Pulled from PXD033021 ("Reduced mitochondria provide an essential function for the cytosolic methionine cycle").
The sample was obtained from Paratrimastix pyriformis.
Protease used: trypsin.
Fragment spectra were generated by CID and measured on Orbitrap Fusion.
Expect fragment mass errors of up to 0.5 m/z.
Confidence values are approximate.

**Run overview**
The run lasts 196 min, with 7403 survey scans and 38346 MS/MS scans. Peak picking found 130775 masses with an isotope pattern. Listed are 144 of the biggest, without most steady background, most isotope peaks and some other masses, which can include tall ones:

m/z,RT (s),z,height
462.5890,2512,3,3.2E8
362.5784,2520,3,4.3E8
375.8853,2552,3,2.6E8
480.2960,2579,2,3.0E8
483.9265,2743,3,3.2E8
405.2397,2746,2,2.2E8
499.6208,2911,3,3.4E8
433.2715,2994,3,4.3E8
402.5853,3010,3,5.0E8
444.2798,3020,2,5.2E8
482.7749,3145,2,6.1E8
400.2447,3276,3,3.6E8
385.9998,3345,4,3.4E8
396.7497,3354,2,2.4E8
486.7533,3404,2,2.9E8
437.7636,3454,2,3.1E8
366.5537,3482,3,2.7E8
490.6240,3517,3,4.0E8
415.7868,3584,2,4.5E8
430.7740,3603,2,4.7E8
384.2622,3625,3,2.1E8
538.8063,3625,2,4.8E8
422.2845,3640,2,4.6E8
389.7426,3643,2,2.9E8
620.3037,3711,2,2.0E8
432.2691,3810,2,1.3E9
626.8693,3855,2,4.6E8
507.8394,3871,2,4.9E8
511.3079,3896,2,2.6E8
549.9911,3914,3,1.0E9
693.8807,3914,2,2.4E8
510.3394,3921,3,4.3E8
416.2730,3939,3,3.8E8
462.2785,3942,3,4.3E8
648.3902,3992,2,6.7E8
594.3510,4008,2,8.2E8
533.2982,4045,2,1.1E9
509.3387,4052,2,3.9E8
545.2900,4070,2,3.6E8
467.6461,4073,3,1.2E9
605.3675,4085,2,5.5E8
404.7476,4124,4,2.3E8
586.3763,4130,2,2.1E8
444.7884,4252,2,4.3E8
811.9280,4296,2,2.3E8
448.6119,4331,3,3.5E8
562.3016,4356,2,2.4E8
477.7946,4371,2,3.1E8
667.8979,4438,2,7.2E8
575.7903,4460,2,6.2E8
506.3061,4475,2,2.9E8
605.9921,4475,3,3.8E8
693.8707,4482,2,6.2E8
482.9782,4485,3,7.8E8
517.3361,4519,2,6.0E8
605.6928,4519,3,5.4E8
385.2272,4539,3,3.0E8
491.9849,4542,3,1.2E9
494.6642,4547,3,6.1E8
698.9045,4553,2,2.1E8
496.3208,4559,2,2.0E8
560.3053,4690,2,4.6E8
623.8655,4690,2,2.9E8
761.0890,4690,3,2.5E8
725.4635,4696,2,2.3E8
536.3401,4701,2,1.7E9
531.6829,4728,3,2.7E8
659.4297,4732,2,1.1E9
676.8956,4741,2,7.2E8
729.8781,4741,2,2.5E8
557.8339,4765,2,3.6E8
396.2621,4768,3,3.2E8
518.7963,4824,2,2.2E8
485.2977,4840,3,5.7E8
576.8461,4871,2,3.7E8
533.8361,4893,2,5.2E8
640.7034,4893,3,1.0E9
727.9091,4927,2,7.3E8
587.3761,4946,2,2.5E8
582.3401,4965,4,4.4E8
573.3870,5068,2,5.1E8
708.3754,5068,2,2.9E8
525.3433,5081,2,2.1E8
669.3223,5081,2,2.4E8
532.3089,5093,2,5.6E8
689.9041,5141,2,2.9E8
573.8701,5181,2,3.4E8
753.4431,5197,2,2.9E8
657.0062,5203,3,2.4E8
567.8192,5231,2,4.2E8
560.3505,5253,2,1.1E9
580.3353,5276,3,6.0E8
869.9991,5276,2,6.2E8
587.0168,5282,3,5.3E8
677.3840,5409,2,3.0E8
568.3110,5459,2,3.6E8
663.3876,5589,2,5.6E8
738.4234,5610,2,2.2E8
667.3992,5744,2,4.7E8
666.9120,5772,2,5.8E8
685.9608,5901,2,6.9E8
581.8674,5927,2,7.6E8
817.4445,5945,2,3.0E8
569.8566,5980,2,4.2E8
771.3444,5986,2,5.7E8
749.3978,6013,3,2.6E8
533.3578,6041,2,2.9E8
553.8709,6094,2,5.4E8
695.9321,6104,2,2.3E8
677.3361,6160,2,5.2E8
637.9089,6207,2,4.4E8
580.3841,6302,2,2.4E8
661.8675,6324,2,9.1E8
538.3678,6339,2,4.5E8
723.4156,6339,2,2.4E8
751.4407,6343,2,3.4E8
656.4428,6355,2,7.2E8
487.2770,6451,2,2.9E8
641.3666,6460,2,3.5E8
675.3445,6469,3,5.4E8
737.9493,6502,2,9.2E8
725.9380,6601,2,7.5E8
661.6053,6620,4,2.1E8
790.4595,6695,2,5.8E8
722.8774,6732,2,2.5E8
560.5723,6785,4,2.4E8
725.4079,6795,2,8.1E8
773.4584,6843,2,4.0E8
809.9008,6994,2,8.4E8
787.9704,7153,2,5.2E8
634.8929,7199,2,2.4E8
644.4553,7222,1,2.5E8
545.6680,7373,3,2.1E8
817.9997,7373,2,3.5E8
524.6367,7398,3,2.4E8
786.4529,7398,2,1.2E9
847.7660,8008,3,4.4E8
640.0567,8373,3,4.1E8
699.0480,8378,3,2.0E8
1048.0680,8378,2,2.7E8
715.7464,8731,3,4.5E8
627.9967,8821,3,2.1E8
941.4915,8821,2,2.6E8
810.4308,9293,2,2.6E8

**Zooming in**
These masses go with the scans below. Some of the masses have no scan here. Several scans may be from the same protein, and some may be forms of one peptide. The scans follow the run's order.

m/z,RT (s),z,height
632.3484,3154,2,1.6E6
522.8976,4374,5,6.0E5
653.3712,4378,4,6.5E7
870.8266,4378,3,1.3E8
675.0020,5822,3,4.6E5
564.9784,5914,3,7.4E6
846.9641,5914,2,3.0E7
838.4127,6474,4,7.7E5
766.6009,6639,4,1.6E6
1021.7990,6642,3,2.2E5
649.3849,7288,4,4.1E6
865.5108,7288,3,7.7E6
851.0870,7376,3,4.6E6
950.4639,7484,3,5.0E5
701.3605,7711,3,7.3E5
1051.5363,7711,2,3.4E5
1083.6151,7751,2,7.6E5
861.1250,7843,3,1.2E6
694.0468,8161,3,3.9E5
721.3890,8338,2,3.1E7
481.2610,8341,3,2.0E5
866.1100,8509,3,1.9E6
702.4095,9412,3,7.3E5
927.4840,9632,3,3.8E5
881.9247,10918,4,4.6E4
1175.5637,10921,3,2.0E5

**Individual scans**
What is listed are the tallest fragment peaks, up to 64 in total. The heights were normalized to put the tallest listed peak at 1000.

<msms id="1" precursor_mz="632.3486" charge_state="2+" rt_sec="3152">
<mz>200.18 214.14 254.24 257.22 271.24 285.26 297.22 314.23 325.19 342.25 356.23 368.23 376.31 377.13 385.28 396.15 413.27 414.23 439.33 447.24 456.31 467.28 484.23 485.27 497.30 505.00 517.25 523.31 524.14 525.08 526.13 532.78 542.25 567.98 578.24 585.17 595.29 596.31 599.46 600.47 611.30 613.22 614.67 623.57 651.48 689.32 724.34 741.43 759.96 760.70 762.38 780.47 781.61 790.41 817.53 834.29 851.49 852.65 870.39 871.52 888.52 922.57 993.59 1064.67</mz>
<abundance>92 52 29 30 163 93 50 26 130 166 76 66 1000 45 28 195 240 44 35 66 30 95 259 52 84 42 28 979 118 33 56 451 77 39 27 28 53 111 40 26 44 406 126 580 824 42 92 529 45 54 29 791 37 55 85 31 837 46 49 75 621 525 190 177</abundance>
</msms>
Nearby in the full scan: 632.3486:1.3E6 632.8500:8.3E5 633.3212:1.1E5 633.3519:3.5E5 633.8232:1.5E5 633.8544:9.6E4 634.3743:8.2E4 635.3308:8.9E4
Candidates:
1. AQAAAAEQFK(tmt) (prob. 99%)
Source protein: Nascent polypeptide-associated complex subunit alpha (PAPYR_5623, A0ABQ8UHE0)
What each peak is: b2 = 200.18, b3-NH3 = 254.24, b3 = 271.24, a4 = 314.23, b4-NH3 = 325.19, b4 = 342.25, y1 = 376.31, y1 iso1 = 377.13, a5 = 385.28, b5-NH3 = 396.15, b5 = 413.27, b5 iso1 = 414.23, a6 = 456.31, b6-NH3 = 467.28, b6 = 484.23, b6 iso1 = 485.27, y7 2+ = 497.30, y2 = 523.31, y2 iso1 = 524.14, y8 2+ = 532.78, b7-H2O = 595.29, b7-NH3 = 596.31, b7 = 613.22, p-H2O 2+ = 623.57, y3 = 651.48, b8-NH3 = 724.34, b8 = 741.43, y4 = 780.47, y4 iso1 = 781.61, y5 = 851.49, y5 iso1 = 852.65, b9-H2O = 870.39, b9-NH3 = 871.52, b9 = 888.52, y6 = 922.57, y7 = 993.59, y8 = 1064.67

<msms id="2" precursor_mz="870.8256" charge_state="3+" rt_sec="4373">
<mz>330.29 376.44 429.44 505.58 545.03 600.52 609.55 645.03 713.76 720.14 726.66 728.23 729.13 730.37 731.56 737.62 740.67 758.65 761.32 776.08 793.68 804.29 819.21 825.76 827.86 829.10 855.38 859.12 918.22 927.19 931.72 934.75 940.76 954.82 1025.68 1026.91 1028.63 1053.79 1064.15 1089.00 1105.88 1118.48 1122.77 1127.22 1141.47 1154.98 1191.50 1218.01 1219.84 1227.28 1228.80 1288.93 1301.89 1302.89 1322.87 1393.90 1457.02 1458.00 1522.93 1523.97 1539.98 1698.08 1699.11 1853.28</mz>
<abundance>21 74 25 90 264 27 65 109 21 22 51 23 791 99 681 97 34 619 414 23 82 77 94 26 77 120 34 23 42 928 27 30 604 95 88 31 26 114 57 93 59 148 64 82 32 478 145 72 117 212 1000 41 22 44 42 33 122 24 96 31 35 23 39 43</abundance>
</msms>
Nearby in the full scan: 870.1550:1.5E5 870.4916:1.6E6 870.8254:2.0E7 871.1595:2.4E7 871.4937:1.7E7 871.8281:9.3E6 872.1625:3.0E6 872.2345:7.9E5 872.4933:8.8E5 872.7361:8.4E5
Candidates:
1. (ac)-SAEAK(tmt)PVAEPAAEK(tmt)PEEK(tmt) (prob. 99%)
Source protein: Nascent polypeptide-associated complex subunit alpha (PAPYR_5623, A0ABQ8UHE0)
What each peak is: b3 = 330.29, y1 = 376.44, y2 = 505.58, y5 2+ = 545.03, y6 2+ = 609.55, y7 2+ = 645.03, y9-H2O 2+ = 720.14, y9 2+ = 729.13, y4 = 731.56, y14 3+ = 737.62, b5-H2O = 740.67, b5 = 758.65, y15 3+ = 761.32, y10 2+ = 793.68, y11 2+ = 829.10, y13-H2O 2+ = 918.22, y13 2+ = 927.19, b14-H2O 2+ = 931.72, b14 2+ = 940.76, b7 = 954.82, b8 = 1025.68, b16 2+ = 1053.79, y5 = 1089.00, y14 2+ = 1105.88, b17 2+ = 1118.48, y15 2+ = 1141.47, b9 = 1154.98, y6 = 1218.01, y7 = 1288.93, b11 = 1322.87, b12 = 1393.90, y9 = 1457.02, y9 iso1 = 1458.00, b13 = 1522.93, b13 iso1 = 1523.97, y13 = 1853.28

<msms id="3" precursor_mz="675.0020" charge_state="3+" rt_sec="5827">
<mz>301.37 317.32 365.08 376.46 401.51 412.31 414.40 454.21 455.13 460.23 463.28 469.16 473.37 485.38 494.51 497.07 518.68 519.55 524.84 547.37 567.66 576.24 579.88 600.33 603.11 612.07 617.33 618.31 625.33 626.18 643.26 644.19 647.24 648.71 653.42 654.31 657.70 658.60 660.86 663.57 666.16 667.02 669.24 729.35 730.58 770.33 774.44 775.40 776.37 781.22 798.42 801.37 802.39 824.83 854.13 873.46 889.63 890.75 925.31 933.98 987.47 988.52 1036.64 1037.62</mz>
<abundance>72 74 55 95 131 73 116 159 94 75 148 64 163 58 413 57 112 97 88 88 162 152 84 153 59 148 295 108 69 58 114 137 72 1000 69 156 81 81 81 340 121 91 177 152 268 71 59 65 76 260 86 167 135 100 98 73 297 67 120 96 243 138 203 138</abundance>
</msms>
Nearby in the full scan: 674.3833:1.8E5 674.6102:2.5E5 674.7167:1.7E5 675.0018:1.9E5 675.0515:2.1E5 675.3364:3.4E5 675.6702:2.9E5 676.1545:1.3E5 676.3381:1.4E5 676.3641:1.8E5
Candidates:
1. (tmt)-AIGEEC(cam)FGEALYHAAR (prob. 99%)
Source protein: Clathrin heavy chain (PAPYR_10260, A0ABQ8U846)
What each peak is: y3 = 317.32, b2 = 414.40, y4 = 454.21, y9-H2O 2+ = 485.38, y9 2+ = 494.51, b8 2+ = 547.37, b4 = 600.33, b9 2+ = 612.07, y5 = 617.33, y5 iso1 = 618.31, b10 2+ = 647.24, p-H2O 3+ = 669.24, b5 = 729.35, b12-H2O 2+ = 776.37, y7 = 801.37, b13 2+ = 854.13, b14 2+ = 889.63, y9 = 987.47, y9 iso1 = 988.52

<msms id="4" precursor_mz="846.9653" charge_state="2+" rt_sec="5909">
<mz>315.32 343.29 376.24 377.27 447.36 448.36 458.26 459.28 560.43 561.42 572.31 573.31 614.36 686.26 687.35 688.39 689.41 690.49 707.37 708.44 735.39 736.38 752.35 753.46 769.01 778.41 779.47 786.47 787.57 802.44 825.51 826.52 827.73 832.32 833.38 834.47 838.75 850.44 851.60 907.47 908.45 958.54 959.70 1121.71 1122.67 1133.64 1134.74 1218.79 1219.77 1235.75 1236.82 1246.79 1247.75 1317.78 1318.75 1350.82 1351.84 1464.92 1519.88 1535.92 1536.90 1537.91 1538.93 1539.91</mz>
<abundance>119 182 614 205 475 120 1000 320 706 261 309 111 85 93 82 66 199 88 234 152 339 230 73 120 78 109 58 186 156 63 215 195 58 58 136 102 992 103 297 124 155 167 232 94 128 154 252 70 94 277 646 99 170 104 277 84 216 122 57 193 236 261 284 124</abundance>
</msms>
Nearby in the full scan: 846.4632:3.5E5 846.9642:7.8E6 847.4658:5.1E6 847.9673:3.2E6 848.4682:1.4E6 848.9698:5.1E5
Candidates:
1. (tmt)-LDNYDGPELAK(tmt) (prob. 99%)
Source protein: Clathrin heavy chain (PAPYR_10260, A0ABQ8U846)
What each peak is: a1 = 315.32, b1 = 343.29, y1 = 376.24, y1 iso1 = 377.27, y2 = 447.36, y2 iso1 = 448.36, b2 = 458.26, b2 iso1 = 459.28, y3 = 560.43, b3 = 572.31, b3 iso1 = 573.31, y4 = 689.41, y4 iso1 = 690.49, a4 = 707.37, b4 = 735.39, y5 = 786.47, y6-H2O = 825.51, b5-H2O = 832.32, b5-NH3 = 833.38, b5 = 850.44, b6 = 907.47, y7 = 958.54, y8 = 1121.71, b8 = 1133.64, y9 = 1235.75, b10 = 1317.78

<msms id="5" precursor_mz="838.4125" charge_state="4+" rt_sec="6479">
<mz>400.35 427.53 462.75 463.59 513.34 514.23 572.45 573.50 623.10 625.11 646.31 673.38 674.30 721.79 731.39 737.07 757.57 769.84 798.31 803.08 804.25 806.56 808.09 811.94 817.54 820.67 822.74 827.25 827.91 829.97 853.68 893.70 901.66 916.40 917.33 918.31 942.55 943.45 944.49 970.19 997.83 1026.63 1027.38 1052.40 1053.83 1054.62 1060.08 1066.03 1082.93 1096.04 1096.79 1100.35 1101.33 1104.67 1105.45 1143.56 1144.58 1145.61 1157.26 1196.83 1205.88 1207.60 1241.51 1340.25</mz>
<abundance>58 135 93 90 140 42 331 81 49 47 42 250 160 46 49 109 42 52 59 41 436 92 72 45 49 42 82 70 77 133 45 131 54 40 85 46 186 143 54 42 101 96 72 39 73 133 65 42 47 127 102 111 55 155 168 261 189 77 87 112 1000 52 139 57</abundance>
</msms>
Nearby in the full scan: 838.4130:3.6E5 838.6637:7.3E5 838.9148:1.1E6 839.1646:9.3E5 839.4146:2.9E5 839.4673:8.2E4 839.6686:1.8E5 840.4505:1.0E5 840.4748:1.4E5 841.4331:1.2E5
Candidates:
1. (tmt)-AVIC(cam)PTAPLFDADHQQLTPEC(cam)TC(cam)ALHR (prob. 99%)
Source protein: Mitochondrial Rho GTPase 1 (PAPYR_2826, A0ABQ8UR30)
What each peak is: b2 = 400.35, b3 = 513.34, b3 iso1 = 514.23, y9 2+ = 572.45, b4 = 673.38, y6 = 757.57, y23 3+ = 893.70, y7 = 917.33, y7 iso1 = 918.31, b7 = 942.55, b7 iso1 = 943.45, b16 2+ = 997.83, y17 2+ = 1026.63, b18-NH3 2+ or b18-H2O 2+ = 1096.04, y18 2+ = 1100.35, b18 2+ = 1104.67, y9 = 1143.56, y9 iso1 = 1144.58

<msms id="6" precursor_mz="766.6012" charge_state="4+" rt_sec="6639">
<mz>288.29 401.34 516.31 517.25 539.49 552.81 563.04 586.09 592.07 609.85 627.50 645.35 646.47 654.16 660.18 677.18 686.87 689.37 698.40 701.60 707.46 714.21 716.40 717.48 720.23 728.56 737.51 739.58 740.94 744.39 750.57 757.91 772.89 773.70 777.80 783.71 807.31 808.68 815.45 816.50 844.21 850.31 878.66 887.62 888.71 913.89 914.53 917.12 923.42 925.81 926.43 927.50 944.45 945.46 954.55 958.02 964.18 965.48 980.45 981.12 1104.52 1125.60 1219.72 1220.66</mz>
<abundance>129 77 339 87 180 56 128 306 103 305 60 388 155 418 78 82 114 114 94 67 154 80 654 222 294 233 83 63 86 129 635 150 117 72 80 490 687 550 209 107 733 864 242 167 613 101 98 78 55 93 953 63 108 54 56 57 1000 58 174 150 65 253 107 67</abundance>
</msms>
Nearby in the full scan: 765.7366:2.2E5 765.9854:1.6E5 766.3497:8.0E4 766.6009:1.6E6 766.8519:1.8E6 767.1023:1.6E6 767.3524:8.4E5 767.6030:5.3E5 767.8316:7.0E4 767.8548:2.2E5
Candidates:
1. (tmt)-DHLYHDC(cam)MATAAASADC(cam)EVAEDLLR (prob. 99%)
Source protein: Clathrin heavy chain (PAPYR_10260, A0ABQ8U846)
What each peak is: y2 = 288.29, y3 = 401.34, y4 = 516.31, y4 iso1 = 517.25, b12 3+ = 539.49, y9 2+ = 552.81, b13 3+ = 563.04, b7 2+ = 586.09, b14 3+ = 592.07, y5-H2O = 627.50, y5 = 645.35, y5 iso1 = 646.47, b16 3+ = 654.16, b9 2+ = 686.87, y12 2+ = 689.37, y6-H2O = 698.40, b17 3+ = 707.46, y6 = 716.40, y6 iso1 = 717.48, b10 2+ = 737.51, b18 3+ = 750.57, b11 2+ = 772.89, b19 3+ = 783.71, b20 3+ = 807.31, b12 2+ = 808.68, y7 = 815.45, y7 iso1 = 816.50, b13 2+ = 844.21, b21 3+ = 850.31, b14-H2O 2+ = 878.66, b14 2+ = 887.62, b22 3+ = 888.71, b15-H2O 2+ = 913.89, b23 3+ or y8-H2O = 926.43, y8 = 944.45, y8 iso1 = 945.46, b24 3+ = 964.18, b16 2+ = 980.45, y9 = 1104.52, y10 = 1219.72, y10 iso1 = 1220.66

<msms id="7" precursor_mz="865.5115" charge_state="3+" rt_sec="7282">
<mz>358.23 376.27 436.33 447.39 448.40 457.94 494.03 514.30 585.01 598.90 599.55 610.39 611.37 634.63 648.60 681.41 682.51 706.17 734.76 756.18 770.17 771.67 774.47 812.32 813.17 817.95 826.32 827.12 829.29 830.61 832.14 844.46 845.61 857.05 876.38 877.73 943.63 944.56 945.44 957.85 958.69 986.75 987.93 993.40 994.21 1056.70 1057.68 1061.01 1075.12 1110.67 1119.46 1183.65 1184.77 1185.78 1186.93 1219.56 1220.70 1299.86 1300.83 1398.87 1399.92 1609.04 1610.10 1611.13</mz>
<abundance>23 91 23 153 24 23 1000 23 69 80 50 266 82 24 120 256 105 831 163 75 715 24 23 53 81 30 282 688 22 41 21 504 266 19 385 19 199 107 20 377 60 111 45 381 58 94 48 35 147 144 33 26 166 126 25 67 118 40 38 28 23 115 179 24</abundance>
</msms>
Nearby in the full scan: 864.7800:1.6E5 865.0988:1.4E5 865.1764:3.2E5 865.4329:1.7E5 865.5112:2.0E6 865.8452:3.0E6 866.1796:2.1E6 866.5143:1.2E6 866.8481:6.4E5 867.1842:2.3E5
Candidates:
1. (tmt)-QGVK(tmt)DPIVDGALVYAYAK(tmt) (prob. 99%)
Source protein: Clathrin heavy chain (PAPYR_10260, A0ABQ8U846)
What each peak is: b1 = 358.23, y1 = 376.27, b4 2+ = 436.33, y2 = 447.39, y2 iso1 = 448.40, b5 2+ = 494.03, b3 = 514.30, b7 2+ = 598.90, y3 = 610.39, y3 iso1 = 611.37, b8 2+ = 648.60, y4 = 681.41, y4 iso1 = 682.51, b9 2+ = 706.17, b10 2+ = 734.76, b11 2+ = 770.17, b12 2+ = 826.32, y5 = 844.46, y5 iso1 = 845.61, b13 2+ = 876.38, y6 = 943.63, y6 iso1 = 944.56, b14 2+ = 957.85, b5 = 986.75, b5 iso1 = 987.93, b15 2+ = 993.40, y7 = 1056.70, y7 iso1 = 1057.68, y17 2+ = 1119.46, y9 = 1184.77, y9 iso1 = 1185.78, y10 = 1299.86, y10 iso1 = 1300.83, y11 = 1398.87, y11 iso1 = 1399.92, y13 = 1609.04

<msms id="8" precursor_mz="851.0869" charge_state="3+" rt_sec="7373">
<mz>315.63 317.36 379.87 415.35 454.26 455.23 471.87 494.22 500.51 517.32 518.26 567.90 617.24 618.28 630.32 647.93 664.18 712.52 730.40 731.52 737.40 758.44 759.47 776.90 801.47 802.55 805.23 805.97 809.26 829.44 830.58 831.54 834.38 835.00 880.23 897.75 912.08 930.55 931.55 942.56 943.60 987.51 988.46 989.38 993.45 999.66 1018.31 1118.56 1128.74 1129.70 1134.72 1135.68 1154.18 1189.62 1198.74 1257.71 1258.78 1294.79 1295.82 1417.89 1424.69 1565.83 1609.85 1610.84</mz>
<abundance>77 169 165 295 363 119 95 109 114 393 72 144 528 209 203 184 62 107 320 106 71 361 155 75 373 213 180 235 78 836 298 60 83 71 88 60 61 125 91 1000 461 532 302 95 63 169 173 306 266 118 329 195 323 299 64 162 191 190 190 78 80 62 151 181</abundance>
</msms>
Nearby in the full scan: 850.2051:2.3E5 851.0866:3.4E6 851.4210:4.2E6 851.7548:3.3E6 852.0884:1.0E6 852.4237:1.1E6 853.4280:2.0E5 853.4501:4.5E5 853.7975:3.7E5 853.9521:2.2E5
Against scan 3, the neutral mass is about 528.25 Da heavier. Recurring here: scan 3's y3, y4, y5, y7, y9 and y9 2+. Shifted by that mass: that scan's b2 to 942.56 (b7 here), b4 to 1128.74 (b9 here), b5 to 1257.71 (b10 here).
Candidates:
1. (tmt)-TADLQAIGEEC(cam)FGEALYHAAR (prob. 99%)
Source protein: Clathrin heavy chain (PAPYR_10260, A0ABQ8U846)
What each peak is: b4 2+ = 315.63, y3 = 317.36, b5 2+ = 379.87, b6 2+ = 415.35, y4 = 454.26, y4 iso1 = 455.23, b7 2+ = 471.87, y9 2+ = 494.22, b8 2+ = 500.51, b3 = 517.32, b3 iso1 = 518.26, y10 2+ = 567.90, y5 = 617.24, y5 iso1 = 618.28, b4 = 630.32, y11 2+ = 647.93, y12 2+ = 712.52, y6 = 730.40, y6 iso1 = 731.52, b5 = 758.44, b5 iso1 = 759.47, y13 2+ = 776.90, y7 = 801.47, y7 iso1 = 802.55, y14 2+ = 805.23, b6 = 829.44, b6 iso1 = 830.58, y16 2+ = 897.75, y8 = 930.55, y8 iso1 = 931.55, b7 = 942.56, b7 iso1 = 943.60, y9 = 987.51, y9 iso1 = 988.46, b8 = 999.66, y18 2+ = 1018.31, b9 = 1128.74, b9 iso1 = 1129.70, y10 = 1134.72, y10 iso1 = 1135.68, b10 = 1257.71, b11 = 1417.89, y14 = 1609.85, y14 iso1 = 1610.84

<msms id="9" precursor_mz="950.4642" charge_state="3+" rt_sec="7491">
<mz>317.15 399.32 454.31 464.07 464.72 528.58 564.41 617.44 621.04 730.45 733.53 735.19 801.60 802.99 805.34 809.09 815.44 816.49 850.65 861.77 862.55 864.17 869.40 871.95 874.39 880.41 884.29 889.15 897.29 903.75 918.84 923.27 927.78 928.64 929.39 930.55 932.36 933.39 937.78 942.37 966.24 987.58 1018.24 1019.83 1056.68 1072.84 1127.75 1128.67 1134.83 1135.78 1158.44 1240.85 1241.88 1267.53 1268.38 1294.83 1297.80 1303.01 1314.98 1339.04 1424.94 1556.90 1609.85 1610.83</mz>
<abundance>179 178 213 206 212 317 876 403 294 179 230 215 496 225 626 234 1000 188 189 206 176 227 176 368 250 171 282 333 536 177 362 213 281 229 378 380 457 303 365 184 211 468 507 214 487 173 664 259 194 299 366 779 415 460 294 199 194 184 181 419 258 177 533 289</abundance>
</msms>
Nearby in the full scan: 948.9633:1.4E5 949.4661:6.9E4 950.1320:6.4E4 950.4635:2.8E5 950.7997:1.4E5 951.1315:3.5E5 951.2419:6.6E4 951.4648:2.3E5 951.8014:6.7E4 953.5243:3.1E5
Against scan 8, this peptide measures about 298.13 Da heavier. The peaks in common include scan 8's y7, y8, y9, y10, y14, y14 2+, y16 2+ and y18 2+. Moved by the same mass, divided by the ion's charge: that scan's b3 to 815.44 (b6 here), b5 to 1056.68 (b8 here), b6 to 1127.75 (b9 here), b7 to 1240.85 (b10 here), b7 2+ to 621.04 (b10 2+ here).
Candidates:
1. (tmt)-SPNTADLQAIGEEC(cam)FGEALYHAAR (prob. 99%)
Source protein: Clathrin heavy chain (PAPYR_10260, A0ABQ8U846)
What each peak is: y4 = 454.31, y5 = 617.44, b10 2+ = 621.04, y6 = 730.45, y7 = 801.60, y14 2+ = 805.34, b6 = 815.44, b6 iso1 = 816.49, y16 2+ = 897.29, b15-H2O 2+ = 923.27, y8 = 930.55, b15 2+ = 932.36, y9 = 987.58, y18 2+ = 1018.24, b8 = 1056.68, b9 = 1127.75, b9 iso1 = 1128.67, y10 = 1134.83, b10 = 1240.85, b10 iso1 = 1241.88, y23 2+ or b21 2+ = 1267.53, y11 = 1294.83, b11 = 1297.80, b22 2+ = 1303.01, y14 = 1609.85, y14 iso1 = 1610.83

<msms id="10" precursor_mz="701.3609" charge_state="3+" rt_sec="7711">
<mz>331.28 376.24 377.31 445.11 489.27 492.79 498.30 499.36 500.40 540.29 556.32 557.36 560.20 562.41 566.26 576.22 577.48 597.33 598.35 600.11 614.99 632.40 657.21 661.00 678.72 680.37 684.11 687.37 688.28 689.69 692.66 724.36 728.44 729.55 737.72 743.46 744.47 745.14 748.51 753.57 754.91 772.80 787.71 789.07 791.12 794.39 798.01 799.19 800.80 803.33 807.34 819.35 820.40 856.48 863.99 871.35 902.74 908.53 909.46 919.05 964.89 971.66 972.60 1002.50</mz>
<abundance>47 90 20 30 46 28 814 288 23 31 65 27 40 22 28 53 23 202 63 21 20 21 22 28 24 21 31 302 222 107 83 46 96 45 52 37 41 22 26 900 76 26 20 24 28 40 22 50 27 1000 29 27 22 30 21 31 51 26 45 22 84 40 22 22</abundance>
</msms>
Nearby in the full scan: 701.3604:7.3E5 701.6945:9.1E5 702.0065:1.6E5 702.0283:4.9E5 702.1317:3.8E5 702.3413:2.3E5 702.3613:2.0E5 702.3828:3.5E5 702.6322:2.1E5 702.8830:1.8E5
Candidates:
1. (tmt)-TPQMPSMEDQMVPILR (prob. 99%)
Source protein: Mitochondrial Rho GTPase 1 (PAPYR_2826, A0ABQ8UR30)
What each peak is: b1 = 331.28, y4 = 498.30, y4 iso1 = 499.36, b3 = 556.32, y5 = 597.33, y5 iso1 = 598.35, b4 = 687.37, y6 = 728.44, y6 iso1 = 729.55, b11 2+ = 753.57, b12 2+ = 803.33, y7 = 856.48, b6 = 871.35, b15 2+ = 964.89, b7 = 1002.50

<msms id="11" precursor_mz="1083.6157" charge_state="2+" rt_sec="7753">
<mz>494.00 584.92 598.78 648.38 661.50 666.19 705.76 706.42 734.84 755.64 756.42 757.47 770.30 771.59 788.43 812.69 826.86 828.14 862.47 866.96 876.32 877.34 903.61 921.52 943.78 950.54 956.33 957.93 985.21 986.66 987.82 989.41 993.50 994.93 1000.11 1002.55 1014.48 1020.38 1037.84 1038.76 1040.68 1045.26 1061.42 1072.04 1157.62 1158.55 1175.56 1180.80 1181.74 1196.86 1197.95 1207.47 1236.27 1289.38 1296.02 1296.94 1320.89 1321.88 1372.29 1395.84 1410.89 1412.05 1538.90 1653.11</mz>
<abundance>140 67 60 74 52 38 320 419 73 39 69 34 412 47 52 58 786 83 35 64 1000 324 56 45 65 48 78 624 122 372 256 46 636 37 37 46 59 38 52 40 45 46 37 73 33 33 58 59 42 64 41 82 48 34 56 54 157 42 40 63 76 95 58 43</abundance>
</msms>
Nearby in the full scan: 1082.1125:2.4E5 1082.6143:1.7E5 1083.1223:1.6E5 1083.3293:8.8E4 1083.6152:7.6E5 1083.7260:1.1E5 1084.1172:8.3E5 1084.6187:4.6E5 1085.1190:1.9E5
Relative to scan 7, this peptide measures about 428.30 Da lighter. The peaks in common include that scan's b5, b11 2+, b14 2+ and b15 2+. Shifted by that mass: scan 7's y9 to 756.42 (y7 here), y13 to 1180.80 (y11 here).
Candidates:
1. (tmt)-QGVK(tmt)DPIVDGALVYAY (prob. 98%)
Source protein: Clathrin heavy chain (PAPYR_10260, A0ABQ8U846)
What each peak is: y7 = 756.42, y7 iso1 = 757.47, b11 2+ = 770.30, y13 2+ or b12 2+ = 826.86, b13 2+ or y14 2+ = 876.32, b14 2+ = 957.93, b5 = 986.66, b5 iso1 = 987.82, b15 2+ = 993.50, y11 = 1180.80, y11 iso1 = 1181.74, b7 = 1196.86, b7 iso1 = 1197.95, b8 = 1296.02, b8 iso1 = 1296.94, b9 = 1410.89, b11 = 1538.90, y13 = 1653.11

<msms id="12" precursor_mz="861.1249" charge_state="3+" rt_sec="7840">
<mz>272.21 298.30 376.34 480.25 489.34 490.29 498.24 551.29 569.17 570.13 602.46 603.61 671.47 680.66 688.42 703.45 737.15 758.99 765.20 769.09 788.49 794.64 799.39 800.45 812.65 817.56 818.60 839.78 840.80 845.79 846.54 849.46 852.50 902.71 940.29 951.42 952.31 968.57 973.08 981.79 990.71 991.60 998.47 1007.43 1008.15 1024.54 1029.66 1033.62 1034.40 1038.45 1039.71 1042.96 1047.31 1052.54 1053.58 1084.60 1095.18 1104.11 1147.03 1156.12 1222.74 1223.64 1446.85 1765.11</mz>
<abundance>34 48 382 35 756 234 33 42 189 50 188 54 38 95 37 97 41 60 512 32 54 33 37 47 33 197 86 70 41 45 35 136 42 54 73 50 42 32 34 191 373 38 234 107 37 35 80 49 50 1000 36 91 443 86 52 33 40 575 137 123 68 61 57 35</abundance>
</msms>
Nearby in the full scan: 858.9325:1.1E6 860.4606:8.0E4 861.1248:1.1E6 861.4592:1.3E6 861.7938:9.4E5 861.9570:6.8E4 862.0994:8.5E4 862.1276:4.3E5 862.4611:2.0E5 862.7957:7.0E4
Candidates:
1. EAAPEAPVDATGLNEADINTLIK(tmt) (prob. 99%)
Source protein: Nascent polypeptide-associated complex subunit alpha (PAPYR_5623, A0ABQ8UHE0)
What each peak is: b3 = 272.21, y1 = 376.34, b5-H2O = 480.25, y2 = 489.34, y2 iso1 = 490.29, b5 = 498.24, b6-H2O = 551.29, b6 = 569.17, b6 iso1 = 570.13, y3 = 602.46, y3 iso1 = 603.61, y10 2+ = 680.66, y4 = 703.45, y11 2+ = 737.15, y12 2+ or b8 = 765.20, b16 2+ = 769.09, y5-NH3 = 800.45, y5 = 817.56, y5 iso1 = 818.60, a9 = 852.50, b10 = 951.42, b20-H2O 2+ = 981.79, b20 2+ = 990.71, y17-NH3 2+ or y17-H2O 2+ = 998.47, y17 2+ = 1007.43, y18-H2O 2+ = 1033.62, b21-H2O 2+ or b21-NH3 2+ = 1038.45, y18 2+ = 1042.96, b21 2+ = 1047.31, b11 = 1052.54, b11 iso1 = 1053.58, y20-NH3 2+ or y20-H2O 2+ = 1147.03, y20 2+ = 1156.12, b13 = 1222.74, b13 iso1 = 1223.64

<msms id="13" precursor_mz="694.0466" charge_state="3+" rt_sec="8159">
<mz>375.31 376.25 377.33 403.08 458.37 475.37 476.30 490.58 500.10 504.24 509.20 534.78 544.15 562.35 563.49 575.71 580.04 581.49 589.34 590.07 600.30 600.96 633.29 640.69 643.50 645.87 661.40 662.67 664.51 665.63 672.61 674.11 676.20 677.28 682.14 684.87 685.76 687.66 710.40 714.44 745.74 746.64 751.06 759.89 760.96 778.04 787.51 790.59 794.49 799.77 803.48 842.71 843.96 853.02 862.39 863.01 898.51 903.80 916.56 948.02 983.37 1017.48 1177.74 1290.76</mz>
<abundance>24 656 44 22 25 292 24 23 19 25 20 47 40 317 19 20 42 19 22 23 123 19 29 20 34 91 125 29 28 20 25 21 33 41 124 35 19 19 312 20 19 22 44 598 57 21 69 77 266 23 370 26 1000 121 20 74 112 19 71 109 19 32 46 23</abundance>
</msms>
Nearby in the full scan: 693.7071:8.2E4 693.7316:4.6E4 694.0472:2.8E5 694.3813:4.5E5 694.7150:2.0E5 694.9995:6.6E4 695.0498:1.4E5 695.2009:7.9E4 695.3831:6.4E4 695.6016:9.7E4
Candidates:
1. (tmt)-DISEIETC(cam)LEVSVK(tmt) (prob. 99%)
Source protein: Mitochondrial Rho GTPase 1 (PAPYR_2826, A0ABQ8UR30)
What each peak is: y1 = 376.25, y1 iso1 = 377.33, y2 = 475.37, y2 iso1 = 476.30, y3 = 562.35, y3 iso1 = 563.49, b8 2+ = 589.34, y4-H2O = 643.50, b9 2+ = 645.87, y4 = 661.40, b10 2+ = 710.40, b11 2+ = 759.89, b5 = 787.51, y5 = 790.59, b12-H2O 2+ = 794.49, b12 2+ = 803.48, b13-H2O 2+ = 843.96, b13 2+ = 853.02, b6-H2O = 898.51, b6 = 916.56, b7 = 1017.48, b8 = 1177.74, b9 = 1290.76

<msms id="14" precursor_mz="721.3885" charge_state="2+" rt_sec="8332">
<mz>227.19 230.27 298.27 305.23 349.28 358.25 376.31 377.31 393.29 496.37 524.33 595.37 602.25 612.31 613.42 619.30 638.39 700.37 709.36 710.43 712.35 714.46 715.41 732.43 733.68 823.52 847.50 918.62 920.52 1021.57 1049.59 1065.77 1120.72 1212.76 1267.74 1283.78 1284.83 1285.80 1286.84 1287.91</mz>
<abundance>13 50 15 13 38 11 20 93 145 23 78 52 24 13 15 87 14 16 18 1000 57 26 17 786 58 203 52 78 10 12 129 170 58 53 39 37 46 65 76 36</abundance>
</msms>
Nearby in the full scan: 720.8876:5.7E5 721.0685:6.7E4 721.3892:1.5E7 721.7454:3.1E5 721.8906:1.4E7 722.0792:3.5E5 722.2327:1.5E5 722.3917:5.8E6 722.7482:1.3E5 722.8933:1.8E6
Candidates:
1. (tmt)-FFADLPEAFR (prob. 99%)
Source protein: Clathrin heavy chain (PAPYR_10260, A0ABQ8U846)
What each peak is: y2-NH3 = 305.23, a1 = 349.28, b1 = 377.31, y3 = 393.29, a2 = 496.37, b2 = 524.33, b3 = 595.37, y5 = 619.30, b4 = 710.43, p-H2O 2+ = 712.35, y6-H2O = 714.46, y6 = 732.43, b5 = 823.52, y7 = 847.50, y8 = 918.62, b6 = 920.52, b7 = 1049.59, y9 = 1065.77, b8 = 1120.72, b9 = 1267.74

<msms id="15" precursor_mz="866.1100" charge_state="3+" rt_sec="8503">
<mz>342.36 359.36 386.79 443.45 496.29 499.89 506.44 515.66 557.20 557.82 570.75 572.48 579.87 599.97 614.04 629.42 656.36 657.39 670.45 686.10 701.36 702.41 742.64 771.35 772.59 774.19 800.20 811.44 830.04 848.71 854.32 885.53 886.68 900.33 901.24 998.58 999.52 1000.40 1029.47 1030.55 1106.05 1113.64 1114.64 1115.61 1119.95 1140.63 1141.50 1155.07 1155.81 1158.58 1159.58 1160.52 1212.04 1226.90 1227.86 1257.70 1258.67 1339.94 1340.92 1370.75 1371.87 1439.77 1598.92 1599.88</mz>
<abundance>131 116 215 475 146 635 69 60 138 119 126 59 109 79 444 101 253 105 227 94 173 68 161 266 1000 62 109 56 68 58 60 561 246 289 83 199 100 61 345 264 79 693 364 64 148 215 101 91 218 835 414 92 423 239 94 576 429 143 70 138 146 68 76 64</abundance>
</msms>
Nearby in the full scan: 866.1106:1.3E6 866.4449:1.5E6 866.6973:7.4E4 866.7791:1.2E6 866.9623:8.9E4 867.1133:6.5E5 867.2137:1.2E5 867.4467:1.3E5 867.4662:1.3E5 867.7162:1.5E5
Candidates:
1. (tmt)-EVNEALIDILVEEEDC(cam)HALR (prob. 99%)
Source protein: Clathrin heavy chain (PAPYR_10260, A0ABQ8U846)
What each peak is: y3 = 359.36, b6 2+ = 443.45, y4 = 496.29, b7 2+ = 499.89, b3 = 572.48, y9 2+ = 579.87, b9 2+ = 614.04, y10 2+ = 629.42, y5 = 656.36, y5 iso1 = 657.39, b10 2+ = 670.45, y11 2+ = 686.10, b4 = 701.36, b4 iso1 = 702.41, y12 2+ = 742.64, y6 = 771.35, b5 = 772.59, y13 2+ = 800.20, b6 = 885.53, b6 iso1 = 886.68, y7 = 900.33, y7 iso1 = 901.24, b7 = 998.58, b7 iso1 = 999.52, y8 = 1029.47, y8 iso1 = 1030.55, b8 = 1113.64, b8 iso1 = 1114.64, y19 2+ or b17 2+ = 1119.95, b18 2+ = 1155.07, y9 = 1158.58, y9 iso1 = 1159.58, b19 2+ = 1212.04, y10 = 1257.70, y10 iso1 = 1258.67, b10 = 1339.94, b10 iso1 = 1340.92, y11 = 1370.75, y11 iso1 = 1371.87, y13 = 1598.92, y13 iso1 = 1599.88

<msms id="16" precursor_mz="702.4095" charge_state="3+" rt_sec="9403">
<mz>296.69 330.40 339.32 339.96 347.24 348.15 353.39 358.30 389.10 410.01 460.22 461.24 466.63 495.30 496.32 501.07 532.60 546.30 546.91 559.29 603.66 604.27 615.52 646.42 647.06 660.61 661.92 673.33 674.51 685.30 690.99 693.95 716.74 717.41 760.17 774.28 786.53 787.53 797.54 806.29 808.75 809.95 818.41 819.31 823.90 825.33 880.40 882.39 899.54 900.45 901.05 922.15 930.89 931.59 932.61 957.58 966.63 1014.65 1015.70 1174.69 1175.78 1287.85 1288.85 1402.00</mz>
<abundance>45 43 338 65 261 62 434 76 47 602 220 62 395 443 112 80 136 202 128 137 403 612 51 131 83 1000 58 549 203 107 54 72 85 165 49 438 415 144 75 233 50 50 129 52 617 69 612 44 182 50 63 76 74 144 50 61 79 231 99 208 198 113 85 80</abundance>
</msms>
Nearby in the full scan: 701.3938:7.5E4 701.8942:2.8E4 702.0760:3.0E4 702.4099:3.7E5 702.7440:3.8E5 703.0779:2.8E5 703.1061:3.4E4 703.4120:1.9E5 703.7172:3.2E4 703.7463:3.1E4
Candidates:
1. (tmt)-QHPLLLC(cam)DLLNVLTAR (prob. 99%)
Source protein: Clathrin heavy chain (PAPYR_10260, A0ABQ8U846)
What each peak is: b3 2+ = 296.69, y3 = 347.24, b4 2+ = 353.39, b1 = 358.30, b5 2+ = 410.01, y4 = 460.22, y4 iso1 = 461.24, b6 2+ = 466.63, b2 = 495.30, b2 iso1 = 496.32, b7 2+ = 546.30, y5 = 559.29, b8 2+ = 604.27, b9 2+ = 660.61, y6 = 673.33, y6 iso1 = 674.51, b10 2+ = 717.41, b11 2+ = 774.28, y7 = 786.53, y7 iso1 = 787.53, y14 2+ = 806.29, b5 = 818.41, b5 iso1 = 819.31, b12 2+ = 823.90, b13 2+ = 880.40, y8 = 899.54, y8 iso1 = 900.45, b6 = 931.59, b6 iso1 = 932.61, y9 = 1014.65, y9 iso1 = 1015.70, y10 = 1174.69, y11 = 1287.85, y11 iso1 = 1288.85

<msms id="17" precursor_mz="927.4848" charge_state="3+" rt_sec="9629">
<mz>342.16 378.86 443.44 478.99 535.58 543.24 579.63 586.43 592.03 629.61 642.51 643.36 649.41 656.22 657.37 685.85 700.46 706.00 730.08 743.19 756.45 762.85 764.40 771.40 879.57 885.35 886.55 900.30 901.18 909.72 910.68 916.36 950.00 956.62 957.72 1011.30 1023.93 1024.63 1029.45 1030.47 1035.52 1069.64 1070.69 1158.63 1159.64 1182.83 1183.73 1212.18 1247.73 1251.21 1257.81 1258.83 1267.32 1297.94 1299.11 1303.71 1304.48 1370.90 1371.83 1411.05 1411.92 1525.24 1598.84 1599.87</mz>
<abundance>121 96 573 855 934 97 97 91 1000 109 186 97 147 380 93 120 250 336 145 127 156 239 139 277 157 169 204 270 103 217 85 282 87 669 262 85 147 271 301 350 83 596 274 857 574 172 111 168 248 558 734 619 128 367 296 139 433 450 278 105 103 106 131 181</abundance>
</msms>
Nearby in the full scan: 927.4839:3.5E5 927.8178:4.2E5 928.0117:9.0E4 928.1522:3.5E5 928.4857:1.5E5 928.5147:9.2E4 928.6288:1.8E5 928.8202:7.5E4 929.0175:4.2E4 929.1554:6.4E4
Relative to scan 15, this peptide measures about 184.12 Da heavier. Recurring here: that scan's y7, y8, y9, y10, y10 2+, y11, y11 2+ and y13. Shifted by that mass, divided by the ion's charge: that scan's b3 to 756.45 (b5 here), b4 to 885.35 (b6 here), b5 to 956.62 (b7 here), b6 to 1069.64 (b8 here), b6 2+ to 535.58 (b8 2+ here).
Candidates:
1. (tmt)-IAEVNEALIDILVEEEDC(cam)HALR (prob. 99%)
Source protein: Clathrin heavy chain (PAPYR_10260, A0ABQ8U846)
What each peak is: b6 2+ = 443.44, b7 2+ = 478.99, b8 2+ = 535.58, b3 = 543.24, b9 2+ = 592.03, y10 2+ = 629.61, b4 = 642.51, b4 iso1 = 643.36, y5 = 656.22, y5 iso1 = 657.37, y11 2+ = 685.85, b11 2+ = 706.00, b5 = 756.45, b12 2+ = 762.85, y6 = 771.40, b6 = 885.35, y7 = 900.30, y7 iso1 = 901.18, b7 = 956.62, b7 iso1 = 957.72, y8 = 1029.45, b8 = 1069.64, b8 iso1 = 1070.69, y9 = 1158.63, y9 iso1 = 1159.64, b9 = 1182.83, b9 iso1 = 1183.73, y10 = 1257.81, y10 iso1 = 1258.83, b10 = 1297.94, b10 iso1 = 1299.11, b21 2+ = 1303.71, y11 = 1370.90, y11 iso1 = 1371.83, b11 = 1411.05, b11 iso1 = 1411.92, y13 = 1598.84

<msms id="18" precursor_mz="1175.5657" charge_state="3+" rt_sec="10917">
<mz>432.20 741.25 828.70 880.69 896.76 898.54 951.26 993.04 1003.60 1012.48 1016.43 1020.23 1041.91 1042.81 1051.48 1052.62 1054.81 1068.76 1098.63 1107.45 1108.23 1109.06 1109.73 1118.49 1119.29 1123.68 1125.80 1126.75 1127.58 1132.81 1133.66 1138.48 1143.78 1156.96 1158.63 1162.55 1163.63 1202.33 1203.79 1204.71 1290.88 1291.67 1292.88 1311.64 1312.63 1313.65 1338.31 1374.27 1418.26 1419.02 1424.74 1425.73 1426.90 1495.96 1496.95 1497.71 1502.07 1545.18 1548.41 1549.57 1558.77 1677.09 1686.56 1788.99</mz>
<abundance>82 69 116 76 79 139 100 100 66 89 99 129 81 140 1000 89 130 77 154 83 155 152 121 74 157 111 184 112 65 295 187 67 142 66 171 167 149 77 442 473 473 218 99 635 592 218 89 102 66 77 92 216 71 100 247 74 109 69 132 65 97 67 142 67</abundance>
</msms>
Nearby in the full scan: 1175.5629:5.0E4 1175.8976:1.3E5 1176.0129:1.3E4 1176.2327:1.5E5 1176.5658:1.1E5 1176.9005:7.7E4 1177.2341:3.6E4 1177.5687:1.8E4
Candidates:
1. (tmt)-LADLDDFIASPNTADLQAIGEEC(cam)FGEALYH (prob. 90%)
Source protein: Clathrin heavy chain (PAPYR_10260, A0ABQ8U846)
What each peak is: y18-H2O 2+ = 1003.60, y18 2+ = 1012.48, b18 2+ = 1051.48, y20 2+ = 1118.49, b8 = 1132.81, b8 iso1 = 1133.66, b9 = 1203.79, b10 = 1290.88, y11 = 1311.64, y11 iso1 = 1312.63, b24 2+ = 1419.02, y12 = 1424.74, y13 = 1495.96, b12 = 1502.07, b15 = 1788.99

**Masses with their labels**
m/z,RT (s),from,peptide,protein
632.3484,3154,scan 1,AQAAAAEQFK(tmt),Nascent polypeptide-associated complex subunit alpha (A0ABQ8UHE0)
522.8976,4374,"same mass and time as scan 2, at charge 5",(ac)-SAEAK(tmt)PVAEPAAEK(tmt)PEEK(tmt),Nascent polypeptide-associated complex subunit alpha (A0ABQ8UHE0)
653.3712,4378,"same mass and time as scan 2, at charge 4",(ac)-SAEAK(tmt)PVAEPAAEK(tmt)PEEK(tmt),Nascent polypeptide-associated complex subunit alpha (A0ABQ8UHE0)
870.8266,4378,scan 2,(ac)-SAEAK(tmt)PVAEPAAEK(tmt)PEEK(tmt),Nascent polypeptide-associated complex subunit alpha (A0ABQ8UHE0)
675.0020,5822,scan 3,(tmt)-AIGEEC(cam)FGEALYHAAR,Clathrin heavy chain (A0ABQ8U846)
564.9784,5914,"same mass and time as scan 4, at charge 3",(tmt)-LDNYDGPELAK(tmt),Clathrin heavy chain (A0ABQ8U846)
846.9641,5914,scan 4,(tmt)-LDNYDGPELAK(tmt),Clathrin heavy chain (A0ABQ8U846)
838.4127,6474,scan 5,(tmt)-AVIC(cam)PTAPLFDADHQQLTPEC(cam)TC(cam)ALHR,Mitochondrial Rho GTPase 1 (A0ABQ8UR30)
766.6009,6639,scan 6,(tmt)-DHLYHDC(cam)MATAAASADC(cam)EVAEDLLR,Clathrin heavy chain (A0ABQ8U846)
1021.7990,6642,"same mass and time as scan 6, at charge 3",(tmt)-DHLYHDC(cam)MATAAASADC(cam)EVAEDLLR,Clathrin heavy chain (A0ABQ8U846)
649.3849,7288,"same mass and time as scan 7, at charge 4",(tmt)-QGVK(tmt)DPIVDGALVYAYAK(tmt),Clathrin heavy chain (A0ABQ8U846)
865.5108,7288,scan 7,(tmt)-QGVK(tmt)DPIVDGALVYAYAK(tmt),Clathrin heavy chain (A0ABQ8U846)
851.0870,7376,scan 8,(tmt)-TADLQAIGEEC(cam)FGEALYHAAR,Clathrin heavy chain (A0ABQ8U846)
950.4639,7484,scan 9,(tmt)-SPNTADLQAIGEEC(cam)FGEALYHAAR,Clathrin heavy chain (A0ABQ8U846)
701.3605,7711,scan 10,(tmt)-TPQMPSMEDQMVPILR,Mitochondrial Rho GTPase 1 (A0ABQ8UR30)
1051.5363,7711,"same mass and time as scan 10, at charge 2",(tmt)-TPQMPSMEDQMVPILR,Mitochondrial Rho GTPase 1 (A0ABQ8UR30)
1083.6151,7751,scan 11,(tmt)-QGVK(tmt)DPIVDGALVYAY,Clathrin heavy chain (A0ABQ8U846)
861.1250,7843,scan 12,EAAPEAPVDATGLNEADINTLIK(tmt),Nascent polypeptide-associated complex subunit alpha (A0ABQ8UHE0)
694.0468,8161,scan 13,(tmt)-DISEIETC(cam)LEVSVK(tmt),Mitochondrial Rho GTPase 1 (A0ABQ8UR30)
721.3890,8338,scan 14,(tmt)-FFADLPEAFR,Clathrin heavy chain (A0ABQ8U846)
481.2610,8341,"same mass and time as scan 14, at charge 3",(tmt)-FFADLPEAFR,Clathrin heavy chain (A0ABQ8U846)
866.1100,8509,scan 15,(tmt)-EVNEALIDILVEEEDC(cam)HALR,Clathrin heavy chain (A0ABQ8U846)
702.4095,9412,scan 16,(tmt)-QHPLLLC(cam)DLLNVLTAR,Clathrin heavy chain (A0ABQ8U846)
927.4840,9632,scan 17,(tmt)-IAEVNEALIDILVEEEDC(cam)HALR,Clathrin heavy chain (A0ABQ8U846)
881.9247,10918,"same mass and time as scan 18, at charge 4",(tmt)-LADLDDFIASPNTADLQAIGEEC(cam)FGEALYH,Clathrin heavy chain (A0ABQ8U846)
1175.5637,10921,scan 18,(tmt)-LADLDDFIASPNTADLQAIGEEC(cam)FGEALYH,Clathrin heavy chain (A0ABQ8U846)

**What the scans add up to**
- Scans 1, 2 and 12: 3 peptides of Nascent polypeptide-associated complex subunit alpha (PAPYR_5623, A0ABQ8UHE0). These scans cover residues 2-19, 122-131 and 162-184 of its 213 residues.
- Scans 3, 4, 6, 7, 8, 9, 11, 14, 15, 16, 17 and 18: 12 peptides of Clathrin heavy chain (PAPYR_10260, A0ABQ8U846). These scans cover residues 1041-1051, 1170-1187, 1191-1223, 1426-1441, 1472-1493 and 1543-1577 of its 1696 residues.
- Scans 5, 10 and 13: 3 peptides of Mitochondrial Rho GTPase 1 (PAPYR_2826, A0ABQ8UR30). These scans cover residues 129-158 and 173-199 of its 450 residues.